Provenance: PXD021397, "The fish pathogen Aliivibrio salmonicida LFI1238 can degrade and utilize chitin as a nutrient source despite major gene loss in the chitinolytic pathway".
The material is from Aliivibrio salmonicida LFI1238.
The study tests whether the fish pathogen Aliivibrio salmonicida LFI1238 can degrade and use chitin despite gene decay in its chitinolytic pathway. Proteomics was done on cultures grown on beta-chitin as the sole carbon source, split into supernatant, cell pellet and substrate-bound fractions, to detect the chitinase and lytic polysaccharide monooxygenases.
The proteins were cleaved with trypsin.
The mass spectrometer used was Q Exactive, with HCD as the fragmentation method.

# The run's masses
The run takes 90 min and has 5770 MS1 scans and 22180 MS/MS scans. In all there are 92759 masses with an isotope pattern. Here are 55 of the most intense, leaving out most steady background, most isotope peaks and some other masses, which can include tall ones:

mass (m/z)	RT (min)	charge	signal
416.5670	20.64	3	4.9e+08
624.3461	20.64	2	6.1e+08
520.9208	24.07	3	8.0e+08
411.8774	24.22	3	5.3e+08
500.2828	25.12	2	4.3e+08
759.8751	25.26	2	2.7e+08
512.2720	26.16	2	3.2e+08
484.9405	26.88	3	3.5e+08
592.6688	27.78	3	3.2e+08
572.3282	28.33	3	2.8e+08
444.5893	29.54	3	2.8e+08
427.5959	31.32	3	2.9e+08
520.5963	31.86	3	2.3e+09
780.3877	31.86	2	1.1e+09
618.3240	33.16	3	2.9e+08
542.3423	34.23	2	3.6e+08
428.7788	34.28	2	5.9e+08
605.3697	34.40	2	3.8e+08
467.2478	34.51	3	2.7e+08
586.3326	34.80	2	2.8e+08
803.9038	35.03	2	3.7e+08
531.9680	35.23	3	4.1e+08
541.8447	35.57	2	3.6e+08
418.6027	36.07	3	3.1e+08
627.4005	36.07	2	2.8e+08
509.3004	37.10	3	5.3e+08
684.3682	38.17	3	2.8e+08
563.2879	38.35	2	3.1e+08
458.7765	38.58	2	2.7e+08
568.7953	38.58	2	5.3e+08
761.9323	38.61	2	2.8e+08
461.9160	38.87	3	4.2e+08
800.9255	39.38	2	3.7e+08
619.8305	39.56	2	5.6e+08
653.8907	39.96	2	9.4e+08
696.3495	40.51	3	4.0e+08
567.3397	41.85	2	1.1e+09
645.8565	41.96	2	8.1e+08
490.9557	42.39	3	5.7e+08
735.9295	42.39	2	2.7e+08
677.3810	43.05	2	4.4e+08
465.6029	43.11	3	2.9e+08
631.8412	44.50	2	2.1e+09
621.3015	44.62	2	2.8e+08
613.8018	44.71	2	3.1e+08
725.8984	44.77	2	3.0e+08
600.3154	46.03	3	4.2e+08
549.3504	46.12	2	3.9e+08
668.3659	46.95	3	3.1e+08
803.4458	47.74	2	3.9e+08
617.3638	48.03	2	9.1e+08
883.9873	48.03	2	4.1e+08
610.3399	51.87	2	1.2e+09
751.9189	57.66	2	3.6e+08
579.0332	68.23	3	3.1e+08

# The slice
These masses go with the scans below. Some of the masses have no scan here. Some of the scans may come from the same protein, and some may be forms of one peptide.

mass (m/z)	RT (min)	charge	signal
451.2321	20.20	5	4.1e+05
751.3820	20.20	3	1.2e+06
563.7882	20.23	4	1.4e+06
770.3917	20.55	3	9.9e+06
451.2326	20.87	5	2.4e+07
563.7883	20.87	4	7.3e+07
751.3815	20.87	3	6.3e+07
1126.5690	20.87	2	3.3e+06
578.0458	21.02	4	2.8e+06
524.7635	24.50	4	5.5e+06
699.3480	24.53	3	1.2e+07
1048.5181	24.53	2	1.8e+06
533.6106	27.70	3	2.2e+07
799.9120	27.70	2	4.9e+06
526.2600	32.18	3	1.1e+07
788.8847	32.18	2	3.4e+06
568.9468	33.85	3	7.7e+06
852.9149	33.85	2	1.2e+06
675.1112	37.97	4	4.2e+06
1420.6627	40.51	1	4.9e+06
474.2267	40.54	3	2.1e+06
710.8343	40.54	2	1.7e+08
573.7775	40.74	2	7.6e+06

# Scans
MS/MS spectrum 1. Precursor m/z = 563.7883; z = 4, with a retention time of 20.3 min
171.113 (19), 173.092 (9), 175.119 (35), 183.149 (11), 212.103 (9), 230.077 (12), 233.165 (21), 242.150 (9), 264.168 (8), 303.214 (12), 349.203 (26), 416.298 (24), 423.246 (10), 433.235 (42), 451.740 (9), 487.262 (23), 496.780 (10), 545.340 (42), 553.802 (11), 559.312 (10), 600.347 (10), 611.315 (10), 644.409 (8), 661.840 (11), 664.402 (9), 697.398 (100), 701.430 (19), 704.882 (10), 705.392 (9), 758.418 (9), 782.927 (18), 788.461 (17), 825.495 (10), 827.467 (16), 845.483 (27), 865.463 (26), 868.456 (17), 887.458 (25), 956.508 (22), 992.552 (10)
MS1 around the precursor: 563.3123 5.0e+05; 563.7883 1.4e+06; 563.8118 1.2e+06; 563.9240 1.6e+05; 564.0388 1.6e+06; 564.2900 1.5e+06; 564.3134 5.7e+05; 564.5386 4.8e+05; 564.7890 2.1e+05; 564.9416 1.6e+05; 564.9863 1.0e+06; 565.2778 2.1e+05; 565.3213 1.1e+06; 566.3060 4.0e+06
Fragment annotation: b2 173.092; y1 175.119; y4-H2O++ 264.168; y2 303.214; y3 416.298; y8++ 423.246; y9++ 496.780; y4 545.340; y10++ 553.802; y11++ 611.315; y5 644.409; y12++ 661.840; y6 701.430; y7 788.461; y8-H2O 827.467; y8 845.483; y9 992.552
Putative IDs:
1. ATTHDKYLTDNFGSGVELKR: 0.99
Source protein: Arginine/ornithine periplasmic binding protein-dependent transporter (aotJ, B6EH61)

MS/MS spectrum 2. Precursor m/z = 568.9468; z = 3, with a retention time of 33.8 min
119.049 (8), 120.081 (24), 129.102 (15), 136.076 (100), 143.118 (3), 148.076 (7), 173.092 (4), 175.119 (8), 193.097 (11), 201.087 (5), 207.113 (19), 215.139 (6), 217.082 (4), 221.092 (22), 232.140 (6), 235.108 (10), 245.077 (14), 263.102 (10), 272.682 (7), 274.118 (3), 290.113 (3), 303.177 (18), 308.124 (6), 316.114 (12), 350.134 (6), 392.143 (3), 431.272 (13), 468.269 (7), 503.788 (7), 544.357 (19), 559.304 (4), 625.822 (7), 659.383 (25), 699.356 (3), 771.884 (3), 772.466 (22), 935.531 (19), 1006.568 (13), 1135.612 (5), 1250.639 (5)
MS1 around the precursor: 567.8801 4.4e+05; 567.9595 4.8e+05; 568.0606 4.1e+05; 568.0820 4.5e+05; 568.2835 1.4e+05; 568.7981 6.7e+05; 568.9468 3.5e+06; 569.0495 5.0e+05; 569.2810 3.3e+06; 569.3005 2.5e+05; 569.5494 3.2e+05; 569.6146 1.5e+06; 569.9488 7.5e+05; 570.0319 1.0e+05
Fragment annotation: imm(F) 120.081; imm(Y) 136.076; EA-CO internal 173.092; y1 175.119; a2 193.097; EA internal 201.087; SF-CO internal 207.113; DE-CO internal 217.082; b2 221.092; y2 232.140; SF internal 235.108; DE internal 245.077; FD internal 263.102; y5++ 272.682; b3-H2O 290.113; y3 303.177; b3 308.124; DEA internal 316.114; SFD internal 350.134; FDE internal 392.143; y4 431.272; y8++ 468.269; y9++ 503.788; y5 544.357; y10-H2O++ 559.304; y11++ 625.822; y6 659.383; y12++ 699.356; y7 772.466; y8 935.531; y9 1006.568; y10 1135.612; y11 1250.639
Putative IDs:
1. YGSFDEAYLDLKAGR: 0.99
Source protein: Arginine/ornithine periplasmic binding protein-dependent transporter (aotJ, B6EH61)

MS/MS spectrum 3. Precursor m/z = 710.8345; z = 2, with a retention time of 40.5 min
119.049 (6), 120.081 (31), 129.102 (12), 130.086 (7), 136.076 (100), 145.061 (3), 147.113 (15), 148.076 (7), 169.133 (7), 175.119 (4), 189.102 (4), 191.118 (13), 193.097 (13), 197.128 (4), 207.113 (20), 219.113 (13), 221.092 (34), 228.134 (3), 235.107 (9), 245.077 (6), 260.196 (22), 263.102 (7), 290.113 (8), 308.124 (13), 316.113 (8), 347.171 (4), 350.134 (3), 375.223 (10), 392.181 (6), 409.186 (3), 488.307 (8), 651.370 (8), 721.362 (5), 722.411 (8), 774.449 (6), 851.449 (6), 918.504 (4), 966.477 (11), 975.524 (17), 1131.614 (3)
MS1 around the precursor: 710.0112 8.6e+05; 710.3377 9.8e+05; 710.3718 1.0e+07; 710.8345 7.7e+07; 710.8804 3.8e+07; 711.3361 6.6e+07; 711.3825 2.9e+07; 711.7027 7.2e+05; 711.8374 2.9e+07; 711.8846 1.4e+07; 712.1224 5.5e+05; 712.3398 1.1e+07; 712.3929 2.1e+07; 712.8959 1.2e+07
Compared with scan 2, the neutral mass is about 284.16 Da lighter. The peaks in common include that scan's b2 and b3. Moved by the same mass: that scan's y4 to 147.113 (y1 here), y5 to 260.196 (y2 here), y6 to 375.223 (y3 here), y7 to 488.307 (y4 here), y8 to 651.370 (y5 here).
Fragment annotation: imm(F) 120.081; y1-H2O 129.102; y1-NH3 130.086; imm(Y) 136.076; GS internal 145.061; y1 147.113; a2 193.097; SF-CO internal 207.113; b2 221.092; SF internal 235.107; DE internal 245.077; y2 260.196; FD internal 263.102; b3-H2O 290.113; b3 308.124; DEA internal 316.113; SFD internal 350.134; y3 375.223; YLD internal 392.181; y4 488.307; y5 651.370; y6 722.411; y7 851.449; y8 966.477
Putative IDs:
1. YGSFDEAYLDLK: 0.99
Source protein: Arginine/ornithine periplasmic binding protein-dependent transporter (aotJ, B6EH61)

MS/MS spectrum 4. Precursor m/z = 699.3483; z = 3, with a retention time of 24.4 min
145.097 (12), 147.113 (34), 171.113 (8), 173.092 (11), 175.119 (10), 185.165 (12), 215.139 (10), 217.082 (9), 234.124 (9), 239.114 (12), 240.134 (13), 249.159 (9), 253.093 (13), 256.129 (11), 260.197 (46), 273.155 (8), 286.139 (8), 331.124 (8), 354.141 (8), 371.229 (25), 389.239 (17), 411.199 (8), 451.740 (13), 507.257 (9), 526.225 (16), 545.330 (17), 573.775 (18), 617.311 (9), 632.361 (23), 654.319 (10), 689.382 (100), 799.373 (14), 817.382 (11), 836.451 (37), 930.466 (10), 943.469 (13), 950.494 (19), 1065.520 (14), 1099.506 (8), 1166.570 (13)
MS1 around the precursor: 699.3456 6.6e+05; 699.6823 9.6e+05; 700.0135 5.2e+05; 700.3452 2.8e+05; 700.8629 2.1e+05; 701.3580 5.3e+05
Against scan 1, this peptide measures about 156.10 Da lighter. The peaks in common include scan 1's b2. Moved by the same mass: that scan's y2 to 147.113 (y1 here), y3 to 260.197 (y2 here), y4 to 389.239 (y3 here), y6 to 545.330 (y5 here), y7 to 632.361 (y6 here).
Fragment annotation: a2 145.097; y1 147.113; b2 173.092; LT internal 215.139; TD internal 217.082; TH internal 239.114; HD internal 253.093; b3-H2O 256.129; y2 260.197; GVE internal 286.139; TDN internal 331.124; THD internal 354.141; y3-H2O 371.229; y3 389.239; b4 411.199; b9-H2O++ 507.257; b5 526.225; y5 545.330; b10++ 573.775; y6 632.361; b6 654.319; y7 689.382; b7-H2O 799.373; b7 817.382; y8 836.451; b8 930.466; y9 950.494; y10 1065.520; y11 1166.570
Putative IDs:
1. ATTHDKYLTDNFGSGVELK: 0.99
Source protein: Arginine/ornithine periplasmic binding protein-dependent transporter (aotJ, B6EH61)

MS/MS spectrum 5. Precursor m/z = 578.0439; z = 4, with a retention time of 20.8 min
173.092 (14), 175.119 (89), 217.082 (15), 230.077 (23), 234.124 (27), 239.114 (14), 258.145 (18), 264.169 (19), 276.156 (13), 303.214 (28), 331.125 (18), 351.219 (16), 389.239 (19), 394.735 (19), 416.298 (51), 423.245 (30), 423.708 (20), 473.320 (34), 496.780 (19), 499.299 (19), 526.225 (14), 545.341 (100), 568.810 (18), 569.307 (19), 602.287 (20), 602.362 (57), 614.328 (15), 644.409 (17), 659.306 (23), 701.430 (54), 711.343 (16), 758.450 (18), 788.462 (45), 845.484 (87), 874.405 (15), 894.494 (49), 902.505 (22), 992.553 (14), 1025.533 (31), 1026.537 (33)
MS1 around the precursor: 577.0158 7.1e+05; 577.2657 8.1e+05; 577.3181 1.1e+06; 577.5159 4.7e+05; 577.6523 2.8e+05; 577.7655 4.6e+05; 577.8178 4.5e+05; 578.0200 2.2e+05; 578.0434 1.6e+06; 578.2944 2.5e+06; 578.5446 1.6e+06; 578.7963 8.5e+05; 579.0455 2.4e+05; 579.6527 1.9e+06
Compared with scan 1, the neutral mass is about 57.02 Da heavier. The peaks in common include that scan's y4, y5, y6, y7, y8, y8++, y9 and y9++.
Fragment annotation: y1 175.119; TD internal 217.082; DN internal 230.077; TH internal 239.114; y4-H2O++ 264.169; y2 303.214; TDN internal 331.125; y6++ 351.219; y7++ 394.735; y3 416.298; y8++ 423.245; y9++ 496.780; y4 545.341; b10++ 602.287; y5 644.409; b11++ 659.306; y6 701.430; b6 711.343; y7 788.462; y8 845.484; b7 874.405; y9 992.553
Putative IDs:
1. [Carbamidomethyl]-ATTHDKYLTDNFGSGVELKR: 0.65
2. ATTHDK[Carbamidomethyl]YLTDNFGSGVELKR: 0.20
Same sequence; the site is what is uncertain.
Source protein: Arginine/ornithine periplasmic binding protein-dependent transporter (aotJ, B6EH61)

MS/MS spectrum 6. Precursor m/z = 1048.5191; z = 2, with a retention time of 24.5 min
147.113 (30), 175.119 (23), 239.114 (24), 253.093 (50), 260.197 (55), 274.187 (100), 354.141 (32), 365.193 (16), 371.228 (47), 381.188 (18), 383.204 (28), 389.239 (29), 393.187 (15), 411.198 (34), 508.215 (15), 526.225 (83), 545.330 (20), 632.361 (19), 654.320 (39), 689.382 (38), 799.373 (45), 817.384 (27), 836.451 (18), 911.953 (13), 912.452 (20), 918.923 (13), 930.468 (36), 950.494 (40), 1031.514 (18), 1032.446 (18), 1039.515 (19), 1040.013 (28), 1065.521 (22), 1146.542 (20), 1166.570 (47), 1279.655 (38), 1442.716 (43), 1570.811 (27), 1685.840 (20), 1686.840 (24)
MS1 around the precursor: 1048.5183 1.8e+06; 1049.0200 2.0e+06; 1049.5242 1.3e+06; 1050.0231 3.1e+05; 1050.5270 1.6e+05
The same neutral mass as scan 4, in a different charge state and at about the same time. Recurring here: scan 4's y3, y5, y6, y7, y8, y9, y10 and y11.
Fragment annotation: y1 147.113; TH internal 239.114; HD internal 253.093; y2 260.197; THD internal 354.141; y3-H2O 371.228; HDK internal 381.188; a4 383.204; y3 389.239; b4-H2O 393.187; b4 411.198; b5-H2O 508.215; b5 526.225; y5 545.330; y6 632.361; b6 654.320; y7 689.382; b7-H2O 799.373; b7 817.384; y8 836.451; y16++ 911.953; b8-H2O 912.452; b17++ 918.923; b8 930.468; y9 950.494; b9 1031.514; p-H2O++ 1039.515; p-NH3++ 1040.013; y10 1065.521; b10 1146.542; y11 1166.570; y12 1279.655; y13 1442.716; y14 1570.811; y15 1685.840; y15 isotope 1686.840
Putative IDs:
1. ATTHDKYLTDNFGSGVELK: 0.99
Source protein: Arginine/ornithine periplasmic binding protein-dependent transporter (aotJ, B6EH61)

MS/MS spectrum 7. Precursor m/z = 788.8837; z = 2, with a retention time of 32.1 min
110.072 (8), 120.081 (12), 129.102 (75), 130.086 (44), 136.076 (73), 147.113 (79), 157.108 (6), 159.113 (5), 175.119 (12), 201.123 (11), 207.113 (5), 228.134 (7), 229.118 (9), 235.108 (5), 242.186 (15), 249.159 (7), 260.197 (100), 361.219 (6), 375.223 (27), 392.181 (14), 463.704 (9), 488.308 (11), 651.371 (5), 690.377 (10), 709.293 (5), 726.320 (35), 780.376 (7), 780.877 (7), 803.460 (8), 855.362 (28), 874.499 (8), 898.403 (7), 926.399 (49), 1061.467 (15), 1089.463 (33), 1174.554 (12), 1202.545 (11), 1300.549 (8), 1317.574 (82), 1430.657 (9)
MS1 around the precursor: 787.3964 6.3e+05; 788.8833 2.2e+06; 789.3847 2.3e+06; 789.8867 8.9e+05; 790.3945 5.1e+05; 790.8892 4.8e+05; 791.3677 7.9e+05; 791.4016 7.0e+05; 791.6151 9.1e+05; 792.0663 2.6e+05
Against scan 3, the neutral mass is about 156.10 Da heavier. The peaks in common include scan 3's y1, y2, y3, y4 and y5.
Fragment annotation: imm(F) 120.081; y1-H2O 129.102; y1-NH3 130.086; imm(Y) 136.076; y1 147.113; LD-CO internal 201.123; SF-CO internal 207.113; LD internal 229.118; SF internal 235.108; y2-H2O 242.186; y2 260.197; y3 375.223; YLD internal 392.181; b8++ 463.704; y4 488.308; y5 651.371; b6-NH3 709.293; b6 726.320; p-NH3++ 780.376; p-NH3++ isotope 780.877; b7 855.362; a8 898.403; b8 926.399; a9 1061.467; b9 1089.463; a10 1174.554; b10 1202.545; b11-NH3 1300.549; b11 1317.574; b12 1430.657
Putative IDs:
1. RYGSFDEAYLDLK: 0.99
Source protein: Arginine/ornithine periplasmic binding protein-dependent transporter (aotJ, B6EH61)

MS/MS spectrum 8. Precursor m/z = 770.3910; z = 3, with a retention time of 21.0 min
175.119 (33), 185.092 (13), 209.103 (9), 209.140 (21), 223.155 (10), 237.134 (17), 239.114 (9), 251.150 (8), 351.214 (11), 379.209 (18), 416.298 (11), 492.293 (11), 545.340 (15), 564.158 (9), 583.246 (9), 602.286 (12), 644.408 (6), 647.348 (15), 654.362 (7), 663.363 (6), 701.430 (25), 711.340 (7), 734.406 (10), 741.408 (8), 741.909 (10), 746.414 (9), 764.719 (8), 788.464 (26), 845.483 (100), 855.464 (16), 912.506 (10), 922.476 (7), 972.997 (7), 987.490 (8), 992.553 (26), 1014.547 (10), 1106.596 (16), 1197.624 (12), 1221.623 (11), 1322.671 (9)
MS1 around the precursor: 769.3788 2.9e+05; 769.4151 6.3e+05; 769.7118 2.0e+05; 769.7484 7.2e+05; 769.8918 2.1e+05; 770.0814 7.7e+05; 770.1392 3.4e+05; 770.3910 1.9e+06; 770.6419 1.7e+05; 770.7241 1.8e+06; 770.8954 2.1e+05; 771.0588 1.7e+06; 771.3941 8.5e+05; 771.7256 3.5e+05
Relative to scan 1, this peptide measures about 57.03 Da heavier. Recurring here: scan 1's y1, y3, y4, y5, y6, y7, y8 and y9.
Fragment annotation: y1 175.119; TH internal 239.114; y3 416.298; y4 545.340; b5 583.246; b10++ 602.286; y5 644.408; y6 701.430; b6 711.340; p-NH3+++ 764.719; y7 788.464; y8 845.483; b8 987.490; y9 992.553; y10 1106.596; y11 1221.623; y12 1322.671
Putative IDs:
1. [Carbamidomethyl]-ATTHDKYLTDNFGSGVELKR: 0.60
2. ATTH[Carbamidomethyl]DKYLTDNFGSGVELKR: 0.10
Same sequence; the site is what is uncertain.
Source protein: Arginine/ornithine periplasmic binding protein-dependent transporter (aotJ, B6EH61), if the peptide is right

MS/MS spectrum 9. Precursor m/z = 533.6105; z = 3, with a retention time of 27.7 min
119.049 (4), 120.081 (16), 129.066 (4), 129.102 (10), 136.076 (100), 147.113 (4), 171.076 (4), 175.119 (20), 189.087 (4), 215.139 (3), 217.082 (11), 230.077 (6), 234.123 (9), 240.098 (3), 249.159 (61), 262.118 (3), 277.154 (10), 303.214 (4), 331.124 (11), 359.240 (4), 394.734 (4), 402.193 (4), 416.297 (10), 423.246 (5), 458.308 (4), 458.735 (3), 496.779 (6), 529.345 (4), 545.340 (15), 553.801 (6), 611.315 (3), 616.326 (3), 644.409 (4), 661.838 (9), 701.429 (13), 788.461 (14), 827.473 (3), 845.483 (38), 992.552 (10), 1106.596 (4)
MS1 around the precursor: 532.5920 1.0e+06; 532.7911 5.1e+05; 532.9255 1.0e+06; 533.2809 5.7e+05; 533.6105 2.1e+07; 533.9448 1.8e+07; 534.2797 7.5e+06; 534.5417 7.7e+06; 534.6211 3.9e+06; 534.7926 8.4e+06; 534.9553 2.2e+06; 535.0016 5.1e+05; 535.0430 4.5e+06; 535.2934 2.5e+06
Against scan 1, this peptide measures about 653.31 Da lighter. The peaks in common include scan 1's y7, y8, y8++, y9, y9++, y10++, y11++ and y12++.
Fragment annotation: imm(F) 120.081; imm(Y) 136.076; y1 175.119; TD-CO internal 189.087; LT internal 215.139; TD internal 217.082; DN internal 230.077; NF-CO internal 234.123; a2 249.159; NF internal 262.118; b2 277.154; y2 303.214; TDN internal 331.124; y7++ 394.734; y3 416.297; y8++ 423.246; y9++ 496.779; y4 545.340; y10++ 553.801; y11++ 611.315; y5 644.409; y12++ 661.838; y6 701.429; y7 788.461; y8-H2O 827.473; y8 845.483; y9 992.552; y10 1106.596
Putative IDs:
1. YLTDNFGSGVELKR: 0.99
Source protein: Arginine/ornithine periplasmic binding protein-dependent transporter (aotJ, B6EH61)

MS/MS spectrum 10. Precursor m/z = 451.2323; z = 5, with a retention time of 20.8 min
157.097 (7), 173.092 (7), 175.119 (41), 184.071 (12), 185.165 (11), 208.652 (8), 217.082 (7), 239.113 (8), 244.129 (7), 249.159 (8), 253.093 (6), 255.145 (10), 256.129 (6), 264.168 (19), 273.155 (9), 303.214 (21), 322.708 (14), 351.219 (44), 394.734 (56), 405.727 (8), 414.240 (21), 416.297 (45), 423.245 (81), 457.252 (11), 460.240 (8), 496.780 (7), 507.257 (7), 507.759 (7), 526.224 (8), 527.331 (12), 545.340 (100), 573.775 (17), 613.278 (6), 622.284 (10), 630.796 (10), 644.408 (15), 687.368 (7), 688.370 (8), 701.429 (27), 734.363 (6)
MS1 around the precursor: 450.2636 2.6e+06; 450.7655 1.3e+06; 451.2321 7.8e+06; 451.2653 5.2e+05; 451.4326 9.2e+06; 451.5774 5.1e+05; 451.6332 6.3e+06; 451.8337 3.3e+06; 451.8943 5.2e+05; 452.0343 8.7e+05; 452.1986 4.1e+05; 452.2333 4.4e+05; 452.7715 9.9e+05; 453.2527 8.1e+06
The same neutral mass as scan 1, at another charge. The peaks in common include scan 1's y1, y2, y3, y4, y5, y6, y8++ and y9++.
Fragment annotation: GV internal 157.097; b2 173.092; y1 175.119; y3++ 208.652; TD internal 217.082; TH internal 239.113; DK internal 244.129; HD internal 253.093; b3-H2O 256.129; y4-H2O++ 264.168; y2 303.214; y5++ 322.708; y6++ 351.219; y7++ 394.734; y8-H2O++ 414.240; y3 416.297; y8++ 423.245; y9++ 496.780; b9-H2O++ 507.257; b9-H2O++ isotope 507.759; b5 526.224; y4-H2O 527.331; y4 545.340; b10++ 573.775; b11-NH3++ 622.284; b11++ 630.796; y5 644.408; y6 701.429
Putative IDs:
1. ATTHDKYLTDNFGSGVELKR: 0.99
Source protein: Arginine/ornithine periplasmic binding protein-dependent transporter (aotJ, B6EH61)

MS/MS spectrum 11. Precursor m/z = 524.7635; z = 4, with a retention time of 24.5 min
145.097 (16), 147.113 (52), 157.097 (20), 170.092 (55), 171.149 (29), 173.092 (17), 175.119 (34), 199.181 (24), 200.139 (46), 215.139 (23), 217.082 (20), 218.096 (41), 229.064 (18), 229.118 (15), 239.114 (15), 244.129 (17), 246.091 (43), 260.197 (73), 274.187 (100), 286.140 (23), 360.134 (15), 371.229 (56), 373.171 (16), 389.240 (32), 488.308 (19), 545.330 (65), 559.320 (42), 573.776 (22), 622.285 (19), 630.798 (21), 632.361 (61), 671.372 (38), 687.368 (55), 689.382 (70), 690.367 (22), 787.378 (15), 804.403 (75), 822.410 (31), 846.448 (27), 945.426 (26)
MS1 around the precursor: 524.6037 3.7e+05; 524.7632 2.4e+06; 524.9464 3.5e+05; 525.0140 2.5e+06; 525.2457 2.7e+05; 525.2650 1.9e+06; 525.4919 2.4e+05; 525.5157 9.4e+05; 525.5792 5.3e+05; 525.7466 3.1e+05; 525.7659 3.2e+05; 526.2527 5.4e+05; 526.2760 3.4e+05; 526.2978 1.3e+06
The same neutral mass as scan 6, at another charge and at about the same time. The peaks in common include scan 6's y1, y2, y3, y5, y6 and y7.
Fragment annotation: a2 145.097; y1 147.113; b2 173.092; SGV internal 244.129; y2 260.197; GVE internal 286.140; y3-H2O 371.229; SGVE internal 373.171; y3 389.240; y4 488.308; y5 545.330; b10++ 573.776; b11-NH3++ 622.285; b11++ 630.798; y6 632.361; y7-H2O 671.372; y7 689.382
Putative IDs:
1. ATTHDKYLTDNFGSGVELK: 0.99
Source protein: Arginine/ornithine periplasmic binding protein-dependent transporter (aotJ, B6EH61)

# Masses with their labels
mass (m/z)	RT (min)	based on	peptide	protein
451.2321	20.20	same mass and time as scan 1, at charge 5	ATTHDKYLTDNFGSGVELKR	aotJ
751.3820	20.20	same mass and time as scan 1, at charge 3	ATTHDKYLTDNFGSGVELKR	aotJ
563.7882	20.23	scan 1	ATTHDKYLTDNFGSGVELKR	aotJ
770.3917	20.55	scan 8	[Carbamidomethyl]-ATTHDKYLTDNFGSGVELKR (uncertain)	aotJ, if the peptide is right
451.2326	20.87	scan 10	ATTHDKYLTDNFGSGVELKR	aotJ
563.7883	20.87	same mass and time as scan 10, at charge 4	ATTHDKYLTDNFGSGVELKR	aotJ
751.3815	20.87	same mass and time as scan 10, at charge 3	ATTHDKYLTDNFGSGVELKR	aotJ
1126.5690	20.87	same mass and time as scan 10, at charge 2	ATTHDKYLTDNFGSGVELKR	aotJ
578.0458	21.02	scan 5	[Carbamidomethyl]-ATTHDKYLTDNFGSGVELKR (site uncertain)	aotJ
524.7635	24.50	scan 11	ATTHDKYLTDNFGSGVELK	aotJ
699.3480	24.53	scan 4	ATTHDKYLTDNFGSGVELK	aotJ
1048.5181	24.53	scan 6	ATTHDKYLTDNFGSGVELK	aotJ
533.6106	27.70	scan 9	YLTDNFGSGVELKR	aotJ
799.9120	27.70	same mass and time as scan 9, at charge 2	YLTDNFGSGVELKR	aotJ
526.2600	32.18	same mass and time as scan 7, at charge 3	RYGSFDEAYLDLK	aotJ
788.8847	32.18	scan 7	RYGSFDEAYLDLK	aotJ
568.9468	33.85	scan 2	YGSFDEAYLDLKAGR	aotJ
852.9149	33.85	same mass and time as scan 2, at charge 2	YGSFDEAYLDLKAGR	aotJ
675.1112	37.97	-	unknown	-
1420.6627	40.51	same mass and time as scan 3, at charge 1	YGSFDEAYLDLK	aotJ
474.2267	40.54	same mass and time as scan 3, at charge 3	YGSFDEAYLDLK	aotJ
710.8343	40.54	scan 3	YGSFDEAYLDLK	aotJ
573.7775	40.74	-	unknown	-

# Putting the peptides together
- Scans 1, 2, 3, 4, 5, 6, 7, 9, 10 and 11: 6 peptides of Arginine/ornithine periplasmic binding protein-dependent transporter (aotJ, B6EH61). These scans cover residues 140-174 of its 258 residues. Scan 8 may belong here too.